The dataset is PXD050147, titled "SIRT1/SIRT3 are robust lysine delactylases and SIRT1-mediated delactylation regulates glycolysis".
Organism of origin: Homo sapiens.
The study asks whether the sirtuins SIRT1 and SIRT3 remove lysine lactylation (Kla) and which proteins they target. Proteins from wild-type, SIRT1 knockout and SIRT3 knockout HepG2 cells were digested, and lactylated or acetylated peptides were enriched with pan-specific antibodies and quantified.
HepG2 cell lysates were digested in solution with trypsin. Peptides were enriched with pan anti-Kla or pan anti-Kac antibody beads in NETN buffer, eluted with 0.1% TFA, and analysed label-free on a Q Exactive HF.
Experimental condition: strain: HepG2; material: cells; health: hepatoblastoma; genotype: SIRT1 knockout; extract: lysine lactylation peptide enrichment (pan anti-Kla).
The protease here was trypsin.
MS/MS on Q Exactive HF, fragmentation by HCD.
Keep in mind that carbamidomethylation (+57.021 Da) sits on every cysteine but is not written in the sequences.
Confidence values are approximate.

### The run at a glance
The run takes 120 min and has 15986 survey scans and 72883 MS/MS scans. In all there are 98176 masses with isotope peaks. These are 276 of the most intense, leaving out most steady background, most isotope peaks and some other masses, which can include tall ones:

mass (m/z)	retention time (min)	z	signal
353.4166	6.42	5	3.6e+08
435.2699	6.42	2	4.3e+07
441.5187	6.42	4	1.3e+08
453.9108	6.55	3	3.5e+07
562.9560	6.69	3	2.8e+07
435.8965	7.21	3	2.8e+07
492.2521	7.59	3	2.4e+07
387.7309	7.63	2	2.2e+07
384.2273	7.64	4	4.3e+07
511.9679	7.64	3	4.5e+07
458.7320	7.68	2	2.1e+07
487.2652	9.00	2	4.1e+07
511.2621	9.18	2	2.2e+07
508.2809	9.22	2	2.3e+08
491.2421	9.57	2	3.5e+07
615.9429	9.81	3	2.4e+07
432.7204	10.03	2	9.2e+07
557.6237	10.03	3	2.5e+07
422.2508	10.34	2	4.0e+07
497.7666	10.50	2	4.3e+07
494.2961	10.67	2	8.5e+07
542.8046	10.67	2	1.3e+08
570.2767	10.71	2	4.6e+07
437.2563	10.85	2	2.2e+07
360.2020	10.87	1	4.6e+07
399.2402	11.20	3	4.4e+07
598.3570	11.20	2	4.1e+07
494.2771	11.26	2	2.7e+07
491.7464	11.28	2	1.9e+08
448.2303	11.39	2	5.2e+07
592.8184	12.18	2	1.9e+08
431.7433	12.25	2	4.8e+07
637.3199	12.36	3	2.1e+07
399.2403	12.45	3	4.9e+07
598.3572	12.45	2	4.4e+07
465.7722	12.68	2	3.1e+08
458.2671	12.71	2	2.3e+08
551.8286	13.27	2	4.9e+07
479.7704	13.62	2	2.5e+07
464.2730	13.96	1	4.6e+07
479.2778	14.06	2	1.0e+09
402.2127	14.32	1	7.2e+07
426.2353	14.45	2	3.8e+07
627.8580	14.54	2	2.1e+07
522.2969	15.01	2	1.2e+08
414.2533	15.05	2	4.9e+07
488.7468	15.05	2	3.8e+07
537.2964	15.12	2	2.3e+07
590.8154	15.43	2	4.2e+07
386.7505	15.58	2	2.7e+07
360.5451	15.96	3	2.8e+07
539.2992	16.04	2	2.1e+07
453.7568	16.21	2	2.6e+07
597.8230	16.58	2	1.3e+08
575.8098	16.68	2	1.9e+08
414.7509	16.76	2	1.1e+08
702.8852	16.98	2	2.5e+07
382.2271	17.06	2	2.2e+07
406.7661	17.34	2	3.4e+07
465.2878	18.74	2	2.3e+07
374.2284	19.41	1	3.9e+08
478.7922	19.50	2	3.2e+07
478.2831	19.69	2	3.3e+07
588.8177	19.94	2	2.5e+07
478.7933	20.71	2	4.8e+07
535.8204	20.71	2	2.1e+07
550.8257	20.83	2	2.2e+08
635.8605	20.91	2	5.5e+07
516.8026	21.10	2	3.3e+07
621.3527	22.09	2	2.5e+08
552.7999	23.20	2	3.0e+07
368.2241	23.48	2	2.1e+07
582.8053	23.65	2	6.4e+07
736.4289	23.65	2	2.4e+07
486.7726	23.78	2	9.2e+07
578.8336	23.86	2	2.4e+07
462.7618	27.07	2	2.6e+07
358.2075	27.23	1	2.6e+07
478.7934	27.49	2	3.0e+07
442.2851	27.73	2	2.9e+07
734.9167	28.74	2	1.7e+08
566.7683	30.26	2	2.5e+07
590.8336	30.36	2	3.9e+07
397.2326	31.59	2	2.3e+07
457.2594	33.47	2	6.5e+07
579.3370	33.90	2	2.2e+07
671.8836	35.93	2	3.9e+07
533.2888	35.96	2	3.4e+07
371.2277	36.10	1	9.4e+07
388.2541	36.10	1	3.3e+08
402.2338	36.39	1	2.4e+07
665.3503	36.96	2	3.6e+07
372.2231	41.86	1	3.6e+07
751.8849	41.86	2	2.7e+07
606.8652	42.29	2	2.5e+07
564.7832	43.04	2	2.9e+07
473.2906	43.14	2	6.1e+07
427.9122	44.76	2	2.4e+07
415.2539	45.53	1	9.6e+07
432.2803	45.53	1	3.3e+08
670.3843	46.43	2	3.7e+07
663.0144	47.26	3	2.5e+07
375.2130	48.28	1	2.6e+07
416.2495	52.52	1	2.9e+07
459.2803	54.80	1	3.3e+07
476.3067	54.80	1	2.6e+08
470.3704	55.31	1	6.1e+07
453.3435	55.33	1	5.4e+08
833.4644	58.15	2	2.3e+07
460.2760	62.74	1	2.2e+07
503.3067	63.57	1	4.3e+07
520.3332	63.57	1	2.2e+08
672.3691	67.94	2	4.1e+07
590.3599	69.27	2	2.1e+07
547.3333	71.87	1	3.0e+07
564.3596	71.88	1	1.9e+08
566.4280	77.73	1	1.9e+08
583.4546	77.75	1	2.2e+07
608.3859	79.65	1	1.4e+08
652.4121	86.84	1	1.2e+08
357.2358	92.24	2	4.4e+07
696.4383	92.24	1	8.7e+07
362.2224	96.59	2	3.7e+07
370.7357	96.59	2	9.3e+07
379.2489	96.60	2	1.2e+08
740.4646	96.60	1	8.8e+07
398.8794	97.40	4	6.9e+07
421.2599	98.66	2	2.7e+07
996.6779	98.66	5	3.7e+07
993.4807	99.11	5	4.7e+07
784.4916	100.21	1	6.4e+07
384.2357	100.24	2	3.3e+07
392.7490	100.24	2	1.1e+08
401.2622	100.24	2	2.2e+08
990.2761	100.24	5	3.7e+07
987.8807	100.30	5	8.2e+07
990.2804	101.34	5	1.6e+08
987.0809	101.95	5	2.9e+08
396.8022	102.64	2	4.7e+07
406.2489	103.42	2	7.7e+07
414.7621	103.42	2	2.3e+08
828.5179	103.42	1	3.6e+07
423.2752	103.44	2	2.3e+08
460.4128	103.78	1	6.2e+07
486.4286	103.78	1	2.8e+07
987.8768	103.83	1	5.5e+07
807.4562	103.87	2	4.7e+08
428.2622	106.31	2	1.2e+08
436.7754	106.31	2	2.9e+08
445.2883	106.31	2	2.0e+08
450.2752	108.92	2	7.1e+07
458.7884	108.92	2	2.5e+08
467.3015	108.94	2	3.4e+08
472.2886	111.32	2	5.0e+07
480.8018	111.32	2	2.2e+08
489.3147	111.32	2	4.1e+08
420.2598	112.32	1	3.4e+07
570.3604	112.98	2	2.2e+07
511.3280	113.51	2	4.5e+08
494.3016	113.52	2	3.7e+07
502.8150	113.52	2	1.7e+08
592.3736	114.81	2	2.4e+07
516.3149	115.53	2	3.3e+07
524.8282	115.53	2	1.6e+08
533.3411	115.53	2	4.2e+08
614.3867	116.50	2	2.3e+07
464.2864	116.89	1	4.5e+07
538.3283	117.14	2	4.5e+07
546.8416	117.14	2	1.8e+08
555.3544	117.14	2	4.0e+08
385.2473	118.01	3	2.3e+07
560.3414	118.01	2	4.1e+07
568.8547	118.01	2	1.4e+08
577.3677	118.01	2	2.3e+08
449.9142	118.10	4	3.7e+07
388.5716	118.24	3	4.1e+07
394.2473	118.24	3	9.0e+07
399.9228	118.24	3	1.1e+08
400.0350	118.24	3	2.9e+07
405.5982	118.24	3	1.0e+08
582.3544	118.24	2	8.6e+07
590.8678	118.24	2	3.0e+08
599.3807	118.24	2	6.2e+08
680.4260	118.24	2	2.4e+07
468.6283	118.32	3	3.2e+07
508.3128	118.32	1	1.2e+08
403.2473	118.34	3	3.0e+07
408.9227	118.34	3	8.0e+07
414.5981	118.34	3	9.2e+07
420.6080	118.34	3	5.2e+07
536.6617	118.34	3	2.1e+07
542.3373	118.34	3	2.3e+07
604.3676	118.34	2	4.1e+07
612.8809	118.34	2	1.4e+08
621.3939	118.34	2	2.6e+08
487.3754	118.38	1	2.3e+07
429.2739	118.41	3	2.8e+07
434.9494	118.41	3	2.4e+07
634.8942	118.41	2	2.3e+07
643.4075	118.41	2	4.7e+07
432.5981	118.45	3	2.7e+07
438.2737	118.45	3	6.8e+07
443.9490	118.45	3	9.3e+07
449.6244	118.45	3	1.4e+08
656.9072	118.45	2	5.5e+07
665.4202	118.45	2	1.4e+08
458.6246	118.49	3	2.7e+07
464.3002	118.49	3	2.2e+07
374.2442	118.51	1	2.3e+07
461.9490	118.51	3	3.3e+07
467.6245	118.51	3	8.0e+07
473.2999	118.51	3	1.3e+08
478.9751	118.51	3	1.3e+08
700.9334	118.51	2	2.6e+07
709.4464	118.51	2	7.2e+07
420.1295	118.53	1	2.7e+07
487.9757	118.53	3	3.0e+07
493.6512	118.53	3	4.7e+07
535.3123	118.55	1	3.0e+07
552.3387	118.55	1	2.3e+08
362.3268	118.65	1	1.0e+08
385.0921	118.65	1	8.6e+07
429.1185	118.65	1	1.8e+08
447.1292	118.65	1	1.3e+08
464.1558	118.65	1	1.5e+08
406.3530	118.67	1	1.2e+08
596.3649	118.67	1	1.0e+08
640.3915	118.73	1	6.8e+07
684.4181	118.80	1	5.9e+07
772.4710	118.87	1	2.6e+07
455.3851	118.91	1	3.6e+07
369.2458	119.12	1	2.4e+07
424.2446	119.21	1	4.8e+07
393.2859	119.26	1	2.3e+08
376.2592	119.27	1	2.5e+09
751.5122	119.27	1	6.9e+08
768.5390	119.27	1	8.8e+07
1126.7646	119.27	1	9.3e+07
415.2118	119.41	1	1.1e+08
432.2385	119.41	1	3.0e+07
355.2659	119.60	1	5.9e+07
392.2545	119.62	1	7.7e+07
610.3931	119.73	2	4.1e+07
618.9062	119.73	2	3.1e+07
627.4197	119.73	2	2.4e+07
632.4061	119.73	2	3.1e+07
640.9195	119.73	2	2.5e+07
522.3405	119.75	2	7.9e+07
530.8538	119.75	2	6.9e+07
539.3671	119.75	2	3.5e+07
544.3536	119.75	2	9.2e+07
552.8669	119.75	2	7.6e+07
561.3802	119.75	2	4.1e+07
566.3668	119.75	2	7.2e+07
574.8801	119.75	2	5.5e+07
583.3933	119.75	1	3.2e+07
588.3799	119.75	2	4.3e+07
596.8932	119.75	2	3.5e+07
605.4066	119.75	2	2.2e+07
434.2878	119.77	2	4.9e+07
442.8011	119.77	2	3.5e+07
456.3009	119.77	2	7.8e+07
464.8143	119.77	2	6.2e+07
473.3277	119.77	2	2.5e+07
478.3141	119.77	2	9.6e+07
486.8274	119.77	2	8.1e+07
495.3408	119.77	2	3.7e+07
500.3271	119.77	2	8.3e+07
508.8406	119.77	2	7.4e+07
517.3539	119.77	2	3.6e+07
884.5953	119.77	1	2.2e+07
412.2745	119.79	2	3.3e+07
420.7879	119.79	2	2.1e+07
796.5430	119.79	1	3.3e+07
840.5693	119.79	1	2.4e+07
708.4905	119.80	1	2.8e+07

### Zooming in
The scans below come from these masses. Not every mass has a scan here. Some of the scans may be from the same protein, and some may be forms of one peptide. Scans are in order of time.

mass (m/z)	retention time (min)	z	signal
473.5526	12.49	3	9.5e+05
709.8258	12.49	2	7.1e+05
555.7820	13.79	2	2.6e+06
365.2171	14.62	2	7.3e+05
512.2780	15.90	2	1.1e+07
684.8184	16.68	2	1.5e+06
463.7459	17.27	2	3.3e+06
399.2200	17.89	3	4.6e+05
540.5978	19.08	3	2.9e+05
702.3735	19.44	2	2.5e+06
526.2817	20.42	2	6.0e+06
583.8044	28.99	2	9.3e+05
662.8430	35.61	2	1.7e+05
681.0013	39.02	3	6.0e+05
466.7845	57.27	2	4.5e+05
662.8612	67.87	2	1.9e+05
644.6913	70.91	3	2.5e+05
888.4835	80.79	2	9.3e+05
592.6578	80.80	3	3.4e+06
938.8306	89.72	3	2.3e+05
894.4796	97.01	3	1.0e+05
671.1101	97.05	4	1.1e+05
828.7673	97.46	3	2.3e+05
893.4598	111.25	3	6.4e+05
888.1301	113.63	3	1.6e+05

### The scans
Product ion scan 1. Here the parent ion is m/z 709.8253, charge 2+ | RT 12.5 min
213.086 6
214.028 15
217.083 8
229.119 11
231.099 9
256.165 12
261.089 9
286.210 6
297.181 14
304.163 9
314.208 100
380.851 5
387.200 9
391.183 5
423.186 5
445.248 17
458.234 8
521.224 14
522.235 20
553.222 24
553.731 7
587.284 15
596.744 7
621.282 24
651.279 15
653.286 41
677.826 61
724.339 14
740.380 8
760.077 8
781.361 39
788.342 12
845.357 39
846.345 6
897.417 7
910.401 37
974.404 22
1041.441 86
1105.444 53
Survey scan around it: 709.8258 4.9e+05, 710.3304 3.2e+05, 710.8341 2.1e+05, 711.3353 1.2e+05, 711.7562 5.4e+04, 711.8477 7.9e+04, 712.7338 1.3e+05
Ranked matches:
* LK(lac)MEGHEAM(ox)ER | very likely, 90%
Ions assigned: 304.163 -> y2, 522.235 -> y4, 651.279 -> y5, 788.342 -> y6, 845.357 -> y7, 423.186 -> y7++, 974.404 -> y8, 1105.444 -> y9, 553.222 -> y9++, 653.286 -> y10++, 314.208 -> b2, 445.248 -> b3, 897.417 -> b7, 387.200 -> y3-CH4SO, 458.234 -> y4-CH4SO, 587.284 -> y5-CH4SO, 724.339 -> y6-CH4SO, 781.361 -> y7-CH4SO, 391.183 -> y7-CH4SO++, 910.401 -> y8-CH4SO, 1041.441 -> y9-CH4SO, 521.224 -> y9-CH4SO++, 621.282 -> y10-CH4SO++, 297.181 -> b2-NH3, 286.210 -> a2, 677.826 -> p-CH4SO++, 261.089 -> int ME

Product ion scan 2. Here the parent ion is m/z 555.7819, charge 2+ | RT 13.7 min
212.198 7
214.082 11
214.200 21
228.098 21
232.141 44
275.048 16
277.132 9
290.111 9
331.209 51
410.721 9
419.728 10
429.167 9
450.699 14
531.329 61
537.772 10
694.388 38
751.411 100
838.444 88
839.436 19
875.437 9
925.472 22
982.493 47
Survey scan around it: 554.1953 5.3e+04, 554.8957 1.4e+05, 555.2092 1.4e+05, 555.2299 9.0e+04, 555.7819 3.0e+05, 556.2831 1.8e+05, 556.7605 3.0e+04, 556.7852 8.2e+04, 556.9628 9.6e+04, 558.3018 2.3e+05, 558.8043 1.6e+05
Ranked matches:
* GAGSSGYK(lac)VGR | very likely, 90%
Ions assigned: 232.141 -> y2, 331.209 -> y3, 531.329 -> y4, 694.388 -> y5, 751.411 -> y6, 838.444 -> y7, 419.728 -> y7++, 925.472 -> y8, 982.493 -> y9, 410.721 -> y7-H2O++

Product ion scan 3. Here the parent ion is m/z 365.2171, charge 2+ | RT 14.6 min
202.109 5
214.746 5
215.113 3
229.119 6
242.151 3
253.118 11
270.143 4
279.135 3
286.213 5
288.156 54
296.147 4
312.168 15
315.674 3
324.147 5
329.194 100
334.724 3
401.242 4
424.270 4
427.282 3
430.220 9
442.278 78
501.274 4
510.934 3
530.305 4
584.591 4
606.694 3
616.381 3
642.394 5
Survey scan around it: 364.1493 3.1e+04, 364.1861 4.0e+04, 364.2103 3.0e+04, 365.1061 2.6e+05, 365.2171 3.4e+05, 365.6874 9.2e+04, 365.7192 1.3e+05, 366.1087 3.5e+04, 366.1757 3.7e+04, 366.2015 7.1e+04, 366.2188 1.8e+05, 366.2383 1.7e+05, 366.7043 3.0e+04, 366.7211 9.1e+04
Ranked matches:
* SLSLPGR | likely, 70%
* other | long shot, 30%
Ions assigned: 329.194 -> y3, 442.278 -> y4, 642.394 -> y6, 288.156 -> b3, 401.242 -> b4, 215.113 -> y2-NH3, 312.168 -> y3-NH3, 424.270 -> y4-H2O, 270.143 -> b3-H2O

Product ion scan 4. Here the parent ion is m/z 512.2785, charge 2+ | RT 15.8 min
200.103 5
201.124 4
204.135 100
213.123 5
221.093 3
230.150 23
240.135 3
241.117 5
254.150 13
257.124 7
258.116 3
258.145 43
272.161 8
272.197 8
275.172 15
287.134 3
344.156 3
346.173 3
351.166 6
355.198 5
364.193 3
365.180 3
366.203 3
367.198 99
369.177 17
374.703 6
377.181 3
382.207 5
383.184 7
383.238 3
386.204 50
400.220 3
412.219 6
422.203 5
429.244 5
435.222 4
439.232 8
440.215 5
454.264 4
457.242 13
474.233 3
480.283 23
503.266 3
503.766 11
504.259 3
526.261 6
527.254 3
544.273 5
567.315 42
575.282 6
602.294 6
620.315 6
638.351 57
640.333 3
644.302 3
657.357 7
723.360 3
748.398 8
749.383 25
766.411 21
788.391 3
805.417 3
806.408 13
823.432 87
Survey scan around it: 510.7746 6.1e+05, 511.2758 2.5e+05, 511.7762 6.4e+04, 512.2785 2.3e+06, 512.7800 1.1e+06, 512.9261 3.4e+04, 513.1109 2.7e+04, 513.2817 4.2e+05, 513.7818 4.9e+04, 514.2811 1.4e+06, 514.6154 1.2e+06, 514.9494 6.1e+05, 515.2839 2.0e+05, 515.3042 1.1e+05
Ranked matches:
* K(lac)GQASLYGK | likely, 75%
* other | long shot, 25%
Ions assigned: 204.135 -> y2, 367.198 -> y3, 480.283 -> y4, 567.315 -> y5, 638.351 -> y6, 766.411 -> y7, 823.432 -> y8, 412.219 -> y8++, 258.145 -> b2, 386.204 -> b3, 457.242 -> b4, 544.273 -> b5, 657.357 -> b6, 748.398 -> y7-H2O, 749.383 -> y7-NH3, 374.703 -> y7-H2O++, 805.417 -> y8-H2O, 806.408 -> y8-NH3, 240.135 -> b2-H2O, 241.117 -> b2-NH3, 369.177 -> b3-NH3, 440.215 -> b4-NH3, 526.261 -> b5-H2O, 640.333 -> b6-NH3, 230.150 -> a2, 429.244 -> a4, 503.766 -> p-NH3++, 200.103 -> int QA, 201.124 -> int SL, 221.093 -> int YG, 254.150 -> int ASL-H2O, 257.124 -> int GQA, 272.161 -> int ASL, 287.134 -> int QAS, 344.156 -> int GQAS, 400.220 -> int QASL, 435.222 -> int ASLY

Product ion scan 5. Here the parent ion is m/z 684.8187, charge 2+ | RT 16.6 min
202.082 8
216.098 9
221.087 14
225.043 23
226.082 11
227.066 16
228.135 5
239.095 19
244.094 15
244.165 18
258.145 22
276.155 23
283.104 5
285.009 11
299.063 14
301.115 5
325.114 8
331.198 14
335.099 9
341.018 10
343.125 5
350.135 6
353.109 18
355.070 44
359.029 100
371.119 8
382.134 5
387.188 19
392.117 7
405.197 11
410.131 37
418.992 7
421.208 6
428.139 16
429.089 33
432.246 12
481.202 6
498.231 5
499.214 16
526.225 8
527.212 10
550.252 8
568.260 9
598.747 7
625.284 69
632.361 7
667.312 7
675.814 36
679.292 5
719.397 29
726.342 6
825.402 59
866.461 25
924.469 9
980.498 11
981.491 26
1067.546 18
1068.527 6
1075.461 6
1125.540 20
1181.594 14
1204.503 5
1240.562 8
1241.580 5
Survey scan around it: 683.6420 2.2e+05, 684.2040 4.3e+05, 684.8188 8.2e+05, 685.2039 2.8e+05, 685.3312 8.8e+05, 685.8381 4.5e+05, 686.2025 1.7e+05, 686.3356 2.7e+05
Ranked matches:
* QDGSGVK(lac)GYEEK | very likely, 90%
Ions assigned: 276.155 -> y2, 405.197 -> y3, 568.260 -> y4, 625.284 -> y5, 825.402 -> y6, 924.469 -> y7, 981.491 -> y8, 1068.527 -> y9, 1125.540 -> y10, 1240.562 -> y11, 244.094 -> b2, 301.115 -> b3, 258.145 -> y2-H2O, 387.188 -> y3-H2O, 550.252 -> y4-H2O, 226.082 -> b2-H2O, 227.066 -> b2-NH3, 283.104 -> b3-H2O, 371.119 -> b4-NH3, 428.139 -> b5-NH3, 526.225 -> b6-H2O, 527.212 -> b6-NH3, 726.342 -> b7-H2O, 1075.461 -> b10-H2O, 1204.503 -> b11-H2O, 216.098 -> a2, 675.814 -> p-H2O++, 202.082 -> int GSG, 350.135 -> int GYE, 421.208 -> int K(lac)GY

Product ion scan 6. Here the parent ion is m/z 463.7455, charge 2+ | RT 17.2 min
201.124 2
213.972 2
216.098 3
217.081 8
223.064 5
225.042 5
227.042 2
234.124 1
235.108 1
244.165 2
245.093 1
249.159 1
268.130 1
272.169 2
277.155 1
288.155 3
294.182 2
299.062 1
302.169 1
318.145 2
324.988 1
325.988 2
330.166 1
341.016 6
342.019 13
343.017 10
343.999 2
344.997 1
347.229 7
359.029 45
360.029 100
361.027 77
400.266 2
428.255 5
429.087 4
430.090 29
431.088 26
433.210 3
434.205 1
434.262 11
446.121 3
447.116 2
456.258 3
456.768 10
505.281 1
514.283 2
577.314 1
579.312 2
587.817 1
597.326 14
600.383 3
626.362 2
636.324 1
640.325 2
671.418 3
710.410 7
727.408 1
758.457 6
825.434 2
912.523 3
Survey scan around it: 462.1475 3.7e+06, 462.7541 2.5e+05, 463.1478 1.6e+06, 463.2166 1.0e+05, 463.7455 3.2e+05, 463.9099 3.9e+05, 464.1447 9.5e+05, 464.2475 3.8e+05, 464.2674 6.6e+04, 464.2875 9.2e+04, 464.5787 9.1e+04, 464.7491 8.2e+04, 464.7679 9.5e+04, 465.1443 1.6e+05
Ranked matches:
* TDIYSK(lac)K | long shot, 35%
* other | likely, 65%
Ions assigned: 347.229 -> y2, 434.262 -> y3, 597.326 -> y4, 710.410 -> y5, 825.434 -> y6, 217.081 -> b2, 330.166 -> b3, 579.312 -> y4-H2O, 302.169 -> a3

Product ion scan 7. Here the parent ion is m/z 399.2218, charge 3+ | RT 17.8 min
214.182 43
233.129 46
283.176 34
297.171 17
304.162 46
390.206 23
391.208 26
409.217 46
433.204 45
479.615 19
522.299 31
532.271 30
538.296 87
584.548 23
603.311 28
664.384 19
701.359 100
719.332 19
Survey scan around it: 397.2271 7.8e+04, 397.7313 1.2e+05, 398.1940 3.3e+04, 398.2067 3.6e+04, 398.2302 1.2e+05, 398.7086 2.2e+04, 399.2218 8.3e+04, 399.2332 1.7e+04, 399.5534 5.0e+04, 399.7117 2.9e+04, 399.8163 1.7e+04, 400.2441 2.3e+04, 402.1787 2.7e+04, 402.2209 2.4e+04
Ranked matches:
* AK(lac)HLAAVEER | likely, 70%
* other | long shot, 30%
Ions assigned: 304.162 -> y2, 433.204 -> y3, 532.271 -> y4, 603.311 -> y5, 409.217 -> b3, 522.299 -> b4, 297.171 -> b5++, 664.384 -> b6, 391.208 -> b3-H2O

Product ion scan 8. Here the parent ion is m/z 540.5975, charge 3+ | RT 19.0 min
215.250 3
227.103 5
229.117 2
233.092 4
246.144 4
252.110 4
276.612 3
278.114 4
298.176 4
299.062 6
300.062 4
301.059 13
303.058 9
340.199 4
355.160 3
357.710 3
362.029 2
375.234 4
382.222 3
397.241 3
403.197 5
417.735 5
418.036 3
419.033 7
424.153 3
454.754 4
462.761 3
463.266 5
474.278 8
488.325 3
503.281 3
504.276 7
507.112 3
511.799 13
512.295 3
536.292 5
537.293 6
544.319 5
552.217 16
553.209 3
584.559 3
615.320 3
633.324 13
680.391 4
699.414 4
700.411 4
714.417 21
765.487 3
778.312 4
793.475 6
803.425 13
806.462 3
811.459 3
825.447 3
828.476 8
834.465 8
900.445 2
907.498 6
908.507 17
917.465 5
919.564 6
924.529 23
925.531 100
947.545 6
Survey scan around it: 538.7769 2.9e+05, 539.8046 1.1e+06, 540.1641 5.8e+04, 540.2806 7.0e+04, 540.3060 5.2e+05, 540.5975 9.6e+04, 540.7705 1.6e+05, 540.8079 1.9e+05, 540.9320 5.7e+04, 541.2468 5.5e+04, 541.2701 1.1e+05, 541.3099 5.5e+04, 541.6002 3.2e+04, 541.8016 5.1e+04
Ranked matches:
* HNGDQPEQPELK(lac)R | toss-up, 40%
* other | toss-up, 60%
Ions assigned: 375.234 -> y2, 488.325 -> y3, 714.417 -> y5, 357.710 -> y5++, 252.110 -> b2, 424.153 -> b4, 552.217 -> b5, 276.612 -> b5++, 778.312 -> b7, 825.447 -> y6-NH3

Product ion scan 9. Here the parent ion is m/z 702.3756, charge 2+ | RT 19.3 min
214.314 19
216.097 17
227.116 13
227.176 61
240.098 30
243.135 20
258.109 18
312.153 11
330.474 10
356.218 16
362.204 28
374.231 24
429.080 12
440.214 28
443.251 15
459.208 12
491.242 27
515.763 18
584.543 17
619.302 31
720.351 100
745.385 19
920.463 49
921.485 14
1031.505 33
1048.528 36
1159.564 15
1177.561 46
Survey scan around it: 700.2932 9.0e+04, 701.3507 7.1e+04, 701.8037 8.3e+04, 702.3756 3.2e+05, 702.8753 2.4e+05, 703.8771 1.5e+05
Ranked matches:
* LLEQK(lac)TQESQK | likely, 75%
* other | long shot, 25%
Ions assigned: 362.204 -> y3, 491.242 -> y4, 619.302 -> y5, 720.351 -> y6, 920.463 -> y7, 1048.528 -> y8, 1177.561 -> y9, 227.176 -> b2, 356.218 -> b3, 1031.505 -> y8-NH3, 515.763 -> y8-H2O++, 1159.564 -> y9-H2O, 216.097 -> int SQ, 240.098 -> int EQ-H2O, 243.135 -> int LE, 258.109 -> int EQ

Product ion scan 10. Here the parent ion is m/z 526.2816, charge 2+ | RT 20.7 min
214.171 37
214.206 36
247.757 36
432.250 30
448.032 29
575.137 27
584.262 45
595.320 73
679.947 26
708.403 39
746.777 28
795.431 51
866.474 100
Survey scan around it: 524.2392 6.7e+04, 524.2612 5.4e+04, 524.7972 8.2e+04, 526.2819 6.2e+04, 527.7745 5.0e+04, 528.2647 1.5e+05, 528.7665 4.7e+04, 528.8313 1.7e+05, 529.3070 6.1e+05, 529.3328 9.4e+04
Ranked matches:
* GQASLYGK(lac)R | likely, 75%
* other | long shot, 25%
Ions assigned: 595.320 -> y4, 708.403 -> y5, 795.431 -> y6, 866.474 -> y7

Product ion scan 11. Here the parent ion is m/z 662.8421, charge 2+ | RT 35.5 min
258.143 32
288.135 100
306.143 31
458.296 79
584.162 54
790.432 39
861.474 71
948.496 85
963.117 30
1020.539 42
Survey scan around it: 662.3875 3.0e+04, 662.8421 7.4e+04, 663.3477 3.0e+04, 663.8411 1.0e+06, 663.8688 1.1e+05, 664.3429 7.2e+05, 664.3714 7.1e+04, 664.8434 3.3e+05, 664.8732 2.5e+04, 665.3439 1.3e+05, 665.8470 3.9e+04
Ranked matches:
* ASFASASAEVGK(lac)K | long shot, 35%
* other | likely, 65%
Ions assigned: 790.432 -> y7, 861.474 -> y8, 948.496 -> y9, 306.143 -> b3, 288.135 -> b3-H2O, 258.143 -> int GK(lac)

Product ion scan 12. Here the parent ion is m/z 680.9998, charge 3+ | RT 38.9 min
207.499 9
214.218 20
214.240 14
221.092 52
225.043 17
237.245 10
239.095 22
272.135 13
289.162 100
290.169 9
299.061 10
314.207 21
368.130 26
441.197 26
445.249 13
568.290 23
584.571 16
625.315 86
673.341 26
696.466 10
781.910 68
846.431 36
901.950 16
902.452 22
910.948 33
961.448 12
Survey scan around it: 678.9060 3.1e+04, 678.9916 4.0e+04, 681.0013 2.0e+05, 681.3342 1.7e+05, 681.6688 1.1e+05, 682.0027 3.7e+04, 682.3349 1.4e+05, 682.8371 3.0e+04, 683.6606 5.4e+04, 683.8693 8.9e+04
Ranked matches:
* GYEEK(lac)LNGNLRPHGDNR | toss-up, 40%
* other | toss-up, 60%
Ions assigned: 289.162 -> y2, 568.290 -> y10++, 625.315 -> y11++, 781.910 -> y13++, 846.431 -> y14++, 910.948 -> y15++, 221.092 -> b2, 272.135 -> y2-NH3, 673.341 -> y12-NH3++, 901.950 -> y15-H2O++, 314.207 -> int K(lac)L, 902.452 -> y15-H2O++ iso1

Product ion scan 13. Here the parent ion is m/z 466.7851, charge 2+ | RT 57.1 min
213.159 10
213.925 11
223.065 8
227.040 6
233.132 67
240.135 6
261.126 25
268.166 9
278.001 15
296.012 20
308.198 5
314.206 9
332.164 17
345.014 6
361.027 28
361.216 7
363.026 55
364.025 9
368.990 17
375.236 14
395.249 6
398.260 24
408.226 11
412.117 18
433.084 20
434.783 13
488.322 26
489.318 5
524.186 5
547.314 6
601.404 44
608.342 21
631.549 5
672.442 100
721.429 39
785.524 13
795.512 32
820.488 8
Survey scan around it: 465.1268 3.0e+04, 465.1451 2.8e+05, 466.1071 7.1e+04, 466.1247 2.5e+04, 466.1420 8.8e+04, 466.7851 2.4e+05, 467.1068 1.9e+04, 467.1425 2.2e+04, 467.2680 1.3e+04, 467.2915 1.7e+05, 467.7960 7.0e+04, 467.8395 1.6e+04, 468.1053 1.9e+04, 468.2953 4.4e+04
Ranked matches:
* M(ox)LALLK(lac)R | very likely, 90%
Ions assigned: 375.236 -> y2, 488.322 -> y3, 601.404 -> y4, 672.442 -> y5, 785.524 -> y6, 261.126 -> b2, 332.164 -> b3, 268.166 -> b3-CH4SO, 233.132 -> a2, 434.783 -> p-CH4SO++, 314.206 -> int LK(lac)

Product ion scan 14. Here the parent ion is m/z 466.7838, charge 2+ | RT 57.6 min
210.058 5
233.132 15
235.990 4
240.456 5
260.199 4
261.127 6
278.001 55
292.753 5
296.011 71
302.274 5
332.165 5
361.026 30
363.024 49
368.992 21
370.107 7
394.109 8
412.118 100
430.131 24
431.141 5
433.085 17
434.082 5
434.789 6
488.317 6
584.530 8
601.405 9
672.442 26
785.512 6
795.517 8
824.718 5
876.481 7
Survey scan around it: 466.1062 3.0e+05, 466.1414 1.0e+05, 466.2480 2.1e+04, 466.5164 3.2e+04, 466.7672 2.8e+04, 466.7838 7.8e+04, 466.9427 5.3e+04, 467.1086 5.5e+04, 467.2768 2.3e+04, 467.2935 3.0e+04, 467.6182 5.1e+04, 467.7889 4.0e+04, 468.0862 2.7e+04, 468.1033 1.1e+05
Ranked matches:
* M(ox)LALLK(lac)R | toss-up, 40%
* other | toss-up, 60%
Ions assigned: 488.317 -> y3, 601.405 -> y4, 672.442 -> y5, 261.127 -> b2, 332.165 -> b3, 233.132 -> a2

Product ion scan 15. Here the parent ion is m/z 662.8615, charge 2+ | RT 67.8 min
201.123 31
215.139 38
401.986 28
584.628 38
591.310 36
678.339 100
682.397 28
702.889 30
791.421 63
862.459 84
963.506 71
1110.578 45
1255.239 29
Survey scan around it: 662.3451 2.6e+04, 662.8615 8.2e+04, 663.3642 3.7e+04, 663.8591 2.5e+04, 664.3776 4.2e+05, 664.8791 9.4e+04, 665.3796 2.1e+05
Ranked matches:
* ITFTALSSEK(lac)R | very likely, 90%
Ions assigned: 591.310 -> y4, 678.339 -> y5, 791.421 -> y6, 862.459 -> y7, 963.506 -> y8, 1110.578 -> y9, 215.139 -> b2, 201.123 -> int LS

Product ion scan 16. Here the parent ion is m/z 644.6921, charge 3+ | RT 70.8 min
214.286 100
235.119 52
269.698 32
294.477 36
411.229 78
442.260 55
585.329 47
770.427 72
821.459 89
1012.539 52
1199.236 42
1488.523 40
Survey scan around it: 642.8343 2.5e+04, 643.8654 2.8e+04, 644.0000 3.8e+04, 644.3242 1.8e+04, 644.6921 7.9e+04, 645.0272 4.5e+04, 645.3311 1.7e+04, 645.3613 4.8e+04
Ranked matches:
* RK(lac)DLANLEVPHELPTK | toss-up, 40%
* other | toss-up, 60%
Ions assigned: 821.459 -> y7, 411.229 -> y7++, 585.329 -> b4, 770.427 -> b6, 442.260 -> b7++, 1012.539 -> b8, 235.119 -> int PH

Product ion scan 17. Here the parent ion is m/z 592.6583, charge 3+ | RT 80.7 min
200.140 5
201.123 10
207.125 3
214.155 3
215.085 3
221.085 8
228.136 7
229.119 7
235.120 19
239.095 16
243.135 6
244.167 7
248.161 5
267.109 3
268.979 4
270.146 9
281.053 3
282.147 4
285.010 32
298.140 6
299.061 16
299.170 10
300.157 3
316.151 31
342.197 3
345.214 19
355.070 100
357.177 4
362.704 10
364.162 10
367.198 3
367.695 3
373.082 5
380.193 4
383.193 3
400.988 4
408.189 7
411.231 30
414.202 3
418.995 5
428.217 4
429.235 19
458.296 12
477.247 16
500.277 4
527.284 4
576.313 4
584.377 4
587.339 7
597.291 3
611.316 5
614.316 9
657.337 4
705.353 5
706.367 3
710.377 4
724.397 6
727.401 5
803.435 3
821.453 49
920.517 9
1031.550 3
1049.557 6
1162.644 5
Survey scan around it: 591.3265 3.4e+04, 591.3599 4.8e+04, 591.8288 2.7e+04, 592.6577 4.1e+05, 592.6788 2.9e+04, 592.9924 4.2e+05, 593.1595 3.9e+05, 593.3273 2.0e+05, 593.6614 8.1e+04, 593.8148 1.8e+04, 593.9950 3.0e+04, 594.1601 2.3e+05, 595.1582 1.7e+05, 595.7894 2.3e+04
Ranked matches:
* K(lac)DLANLEVPHELPTK | very likely, 90%
Ions assigned: 248.161 -> y2, 345.214 -> y3, 458.296 -> y4, 587.339 -> y5, 724.397 -> y6, 362.704 -> y6++, 821.453 -> y7, 411.231 -> y7++, 920.517 -> y8, 1049.557 -> y9, 1162.644 -> y10, 316.151 -> b2, 429.235 -> b3, 500.277 -> b4, 614.316 -> b5, 727.401 -> b6, 803.435 -> y7-H2O, 1031.550 -> y9-H2O, 298.140 -> b2-H2O, 597.291 -> b5-NH3, 710.377 -> b6-NH3, 299.170 -> int LAN, 300.157 -> int DLA, 357.177 -> int NLE, 364.162 -> int PHE, 380.193 -> int HEL, 414.202 -> int DLAN, 428.217 -> int ANLE, 477.247 -> int PHEL

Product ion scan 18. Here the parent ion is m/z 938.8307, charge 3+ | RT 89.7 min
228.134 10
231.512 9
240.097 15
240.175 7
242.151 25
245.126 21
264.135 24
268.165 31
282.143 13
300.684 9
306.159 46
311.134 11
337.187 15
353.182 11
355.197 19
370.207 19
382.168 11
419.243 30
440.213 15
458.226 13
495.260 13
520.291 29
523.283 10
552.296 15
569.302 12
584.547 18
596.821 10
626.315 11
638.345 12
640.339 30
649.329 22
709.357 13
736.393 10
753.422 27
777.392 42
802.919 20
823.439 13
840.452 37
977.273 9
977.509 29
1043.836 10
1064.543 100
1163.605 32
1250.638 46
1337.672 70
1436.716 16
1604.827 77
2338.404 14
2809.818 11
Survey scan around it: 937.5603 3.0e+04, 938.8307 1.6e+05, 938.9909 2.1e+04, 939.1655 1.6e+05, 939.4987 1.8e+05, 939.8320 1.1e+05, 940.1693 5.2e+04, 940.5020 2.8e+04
Ranked matches:
* LQQQAALSPTTAPAVSSVSK(lac)QETIMR | very likely, 90%
Ions assigned: 306.159 -> y2, 419.243 -> y3, 520.291 -> y4, 649.329 -> y5, 777.392 -> y6, 977.509 -> y7, 1064.543 -> y8, 1163.605 -> y9, 1250.638 -> y10, 1337.672 -> y11, 1604.827 -> y14, 802.919 -> y14++, 242.151 -> b2, 370.207 -> b3, 569.302 -> b5, 640.339 -> b6, 753.422 -> b7, 840.452 -> b8, 353.182 -> b3-NH3, 736.393 -> b7-NH3, 823.439 -> b8-NH3, 268.165 -> int PAV, 355.197 -> int PAVS, 440.213 -> int K(lac)QE-H2O, 458.226 -> int K(lac)QE

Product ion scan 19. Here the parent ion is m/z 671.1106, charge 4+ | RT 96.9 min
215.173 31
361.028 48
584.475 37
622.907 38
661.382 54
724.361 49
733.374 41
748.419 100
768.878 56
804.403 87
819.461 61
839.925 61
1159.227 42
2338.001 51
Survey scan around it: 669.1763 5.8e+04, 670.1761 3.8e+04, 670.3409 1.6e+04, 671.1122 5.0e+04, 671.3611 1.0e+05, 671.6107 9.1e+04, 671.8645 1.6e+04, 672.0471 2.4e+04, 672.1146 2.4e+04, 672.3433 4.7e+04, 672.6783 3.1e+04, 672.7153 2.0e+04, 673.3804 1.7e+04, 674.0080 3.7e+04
Ranked matches:
* KVEHEISEGNVATAAAAALASAATK(lac)AK | long shot, 35%
* other | likely, 65%
Ions assigned: 661.382 -> y6, 748.419 -> y7, 819.461 -> y8, 733.374 -> b14++, 768.878 -> b15++, 804.403 -> b16++, 839.925 -> b17++, 724.361 -> b14-H2O++

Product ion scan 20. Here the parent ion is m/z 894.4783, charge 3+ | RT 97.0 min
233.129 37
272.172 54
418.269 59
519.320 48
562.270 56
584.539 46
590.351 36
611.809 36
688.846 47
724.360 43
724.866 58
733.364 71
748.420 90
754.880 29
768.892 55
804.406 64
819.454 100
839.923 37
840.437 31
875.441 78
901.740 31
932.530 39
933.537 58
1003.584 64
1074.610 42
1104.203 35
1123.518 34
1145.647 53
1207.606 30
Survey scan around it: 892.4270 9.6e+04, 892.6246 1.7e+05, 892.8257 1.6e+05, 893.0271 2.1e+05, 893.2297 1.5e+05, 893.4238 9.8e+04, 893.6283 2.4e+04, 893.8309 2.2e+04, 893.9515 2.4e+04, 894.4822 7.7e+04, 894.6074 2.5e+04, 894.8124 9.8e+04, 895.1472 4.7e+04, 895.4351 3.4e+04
Ranked matches:
* KVEHEISEGNVATAAAAALASAATK(lac)AK | long shot, 35%
* other | likely, 65%
Ions assigned: 418.269 -> y3, 519.320 -> y4, 590.351 -> y5, 748.420 -> y7, 819.454 -> y8, 932.530 -> y9, 1003.584 -> y10, 1074.610 -> y11, 1145.647 -> y12, 1123.518 -> b10, 562.270 -> b10++, 611.809 -> b11++, 733.364 -> b14++, 768.892 -> b15++, 804.406 -> b16++, 839.923 -> b17++, 875.441 -> b18++, 688.846 -> b13-H2O++, 724.360 -> b14-H2O++, 724.866 -> b14-NH3++

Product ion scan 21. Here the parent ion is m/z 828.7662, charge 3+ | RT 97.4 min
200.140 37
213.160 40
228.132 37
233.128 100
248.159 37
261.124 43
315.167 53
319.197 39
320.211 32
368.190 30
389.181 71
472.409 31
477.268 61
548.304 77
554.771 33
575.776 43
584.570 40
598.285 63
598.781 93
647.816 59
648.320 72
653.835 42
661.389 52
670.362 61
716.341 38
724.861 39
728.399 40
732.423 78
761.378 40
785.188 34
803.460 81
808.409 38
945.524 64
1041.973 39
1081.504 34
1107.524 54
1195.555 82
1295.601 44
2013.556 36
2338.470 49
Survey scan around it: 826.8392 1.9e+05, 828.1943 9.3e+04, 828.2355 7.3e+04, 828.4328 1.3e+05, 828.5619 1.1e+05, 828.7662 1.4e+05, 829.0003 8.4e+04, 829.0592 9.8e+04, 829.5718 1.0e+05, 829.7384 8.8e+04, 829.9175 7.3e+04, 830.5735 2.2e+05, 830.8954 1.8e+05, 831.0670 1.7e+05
Ranked matches:
* K(lac)VEHEISEGNVATAAAAALASAATK as its M+2 isotope | very likely, 90%
Ions assigned: 248.159 -> y2, 319.197 -> y3, 477.268 -> y5, 548.304 -> y6, 661.389 -> y7, 732.423 -> y8, 803.460 -> y9, 945.524 -> y11, 808.409 -> b6, 1081.504 -> b9, 1195.555 -> b10, 598.285 -> b10++, 647.816 -> b11++, 724.861 -> b13-H2O++, 315.167 -> int ATAA, 598.781 -> b10++ iso1, 648.320 -> b11++ iso1

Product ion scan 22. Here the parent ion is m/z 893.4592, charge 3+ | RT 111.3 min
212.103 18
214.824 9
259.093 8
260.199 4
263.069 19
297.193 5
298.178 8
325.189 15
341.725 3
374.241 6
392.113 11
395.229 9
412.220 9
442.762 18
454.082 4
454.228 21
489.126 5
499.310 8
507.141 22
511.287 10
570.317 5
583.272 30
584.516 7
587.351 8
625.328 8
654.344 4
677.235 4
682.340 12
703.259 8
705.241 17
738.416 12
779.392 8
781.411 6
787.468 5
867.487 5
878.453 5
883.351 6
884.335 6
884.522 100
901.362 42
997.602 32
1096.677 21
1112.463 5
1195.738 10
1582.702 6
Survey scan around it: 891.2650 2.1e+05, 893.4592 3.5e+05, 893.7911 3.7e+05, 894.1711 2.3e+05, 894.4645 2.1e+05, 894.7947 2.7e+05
Ranked matches:
* DM(ox)EDPTPVPNIEEVVLPK(lac)NVNLK | likely, 75%
* other | long shot, 25%
Ions assigned: 260.199 -> y2, 374.241 -> y3, 587.351 -> y5, 787.468 -> y6, 884.522 -> y7, 442.762 -> y7++, 997.602 -> y8, 499.310 -> y8++, 1096.677 -> y9, 1195.738 -> y10, 263.069 -> b2, 392.113 -> b3, 507.141 -> b4, 705.241 -> b6, 901.362 -> b8, 1112.463 -> b10, 1582.702 -> b14, 570.317 -> y5-NH3, 867.487 -> y7-NH3, 489.126 -> b4-H2O, 883.351 -> b8-H2O, 212.103 -> int PN, 259.093 -> int EE, 298.178 -> int PK(lac), 325.189 -> int PNI, 395.229 -> int PTPV, 412.220 -> int PK(lac)N, 454.228 -> int PNIE, 511.287 -> int PK(lac)NV, 583.272 -> int PNIEE, 625.328 -> int PK(lac)NVN, 682.340 -> int PNIEEV, 738.416 -> int PK(lac)NVNL

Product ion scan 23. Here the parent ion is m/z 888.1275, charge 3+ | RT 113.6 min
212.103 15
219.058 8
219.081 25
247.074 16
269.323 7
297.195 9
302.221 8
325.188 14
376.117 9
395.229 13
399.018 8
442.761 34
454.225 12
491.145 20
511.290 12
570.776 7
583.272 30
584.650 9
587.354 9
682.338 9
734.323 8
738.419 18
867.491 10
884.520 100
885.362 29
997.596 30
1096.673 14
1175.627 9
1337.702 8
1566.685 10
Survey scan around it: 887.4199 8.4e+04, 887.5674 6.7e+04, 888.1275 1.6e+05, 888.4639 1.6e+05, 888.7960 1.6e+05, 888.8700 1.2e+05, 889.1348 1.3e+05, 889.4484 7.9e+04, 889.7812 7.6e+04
Ranked matches:
* DMEDPTPVPNIEEVVLPK(lac)NVNLK | toss-up, 40%
* other | toss-up, 60%
Ions assigned: 587.354 -> y5, 884.520 -> y7, 442.761 -> y7++, 997.596 -> y8, 1096.673 -> y9, 247.074 -> b2, 376.117 -> b3, 491.145 -> b4, 885.362 -> b8, 1566.685 -> b14, 867.491 -> y7-NH3, 219.081 -> a2, 212.103 -> int PN, 325.188 -> int PNI, 395.229 -> int PTPV, 511.290 -> int PK(lac)NV, 583.272 -> int PNIEE, 682.338 -> int PNIEEV

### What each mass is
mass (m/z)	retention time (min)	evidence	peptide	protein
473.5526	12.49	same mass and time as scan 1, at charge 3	LK(lac)MEGHEAM(ox)ER	GATAD2B
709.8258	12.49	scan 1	LK(lac)MEGHEAM(ox)ER	GATAD2B
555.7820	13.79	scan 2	GAGSSGYK(lac)VGR	FOXK2
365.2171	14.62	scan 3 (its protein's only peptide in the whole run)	SLSLPGR (uncertain)	SYNPO2, if the peptide is right (rests on one peptide)
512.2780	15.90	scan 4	K(lac)GQASLYGK (uncertain)	SMARCC1, if the peptide is right
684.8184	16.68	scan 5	QDGSGVK(lac)GYEEK	GATAD2B
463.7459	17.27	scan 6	TDIYSK(lac)K (only a guess)	SMARCC1, if the peptide is right
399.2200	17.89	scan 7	AK(lac)HLAAVEER (uncertain)	SMARCC1 (or a close relative), if the peptide is right
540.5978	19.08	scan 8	HNGDQPEQPELK(lac)R (only a guess)	FOXK2, if the peptide is right
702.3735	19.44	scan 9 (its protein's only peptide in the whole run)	LLEQK(lac)TQESQK (uncertain)	ZNF207, if the peptide is right (rests on one peptide)
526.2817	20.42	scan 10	GQASLYGK(lac)R (uncertain)	SMARCC1, if the peptide is right
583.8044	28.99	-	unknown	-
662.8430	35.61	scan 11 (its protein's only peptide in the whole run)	ASFASASAEVGK(lac)K (only a guess)	RRP8, if the peptide is right (rests on one peptide)
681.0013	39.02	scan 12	GYEEK(lac)LNGNLRPHGDNR (only a guess)	GATAD2B, if the peptide is right
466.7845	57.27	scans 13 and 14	M(ox)LALLK(lac)R	GATAD2B
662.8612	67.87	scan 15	ITFTALSSEK(lac)R	FOXK2
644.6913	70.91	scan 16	RK(lac)DLANLEVPHELPTK (only a guess)	GATAD2B, if the peptide is right
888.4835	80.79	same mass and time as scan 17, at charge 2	K(lac)DLANLEVPHELPTK	GATAD2B
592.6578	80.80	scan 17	K(lac)DLANLEVPHELPTK	GATAD2B
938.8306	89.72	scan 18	LQQQAALSPTTAPAVSSVSK(lac)QETIMR	GATAD2B
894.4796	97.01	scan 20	KVEHEISEGNVATAAAAALASAATK(lac)AK (only a guess)	SMARCC1, if the peptide is right
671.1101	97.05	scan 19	KVEHEISEGNVATAAAAALASAATK(lac)AK (only a guess)	SMARCC1, if the peptide is right
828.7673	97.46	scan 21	K(lac)VEHEISEGNVATAAAAALASAATK as its M+2 isotope	SMARCC1
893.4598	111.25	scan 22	DM(ox)EDPTPVPNIEEVVLPK(lac)NVNLK (uncertain)	SMARCC1, if the peptide is right
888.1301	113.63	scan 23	DMEDPTPVPNIEEVVLPK(lac)NVNLK (only a guess)	SMARCC1, if the peptide is right

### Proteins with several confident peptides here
- Scans 1, 5, 13, 17 and 18: 5 peptides of Transcriptional repressor p66-beta (GATAD2B, Q8WXI9). These scans cover residues 32-42, 45-78 and 479-504 of its 593 residues. Scans 12, 14 and 16 may belong here too.
- Scans 2 and 15: 2 peptides of Forkhead box protein K2 (FOXK2, Q01167). These scans cover residues 152-162 and 216-226 of its 660 residues. Scan 8 may belong here too.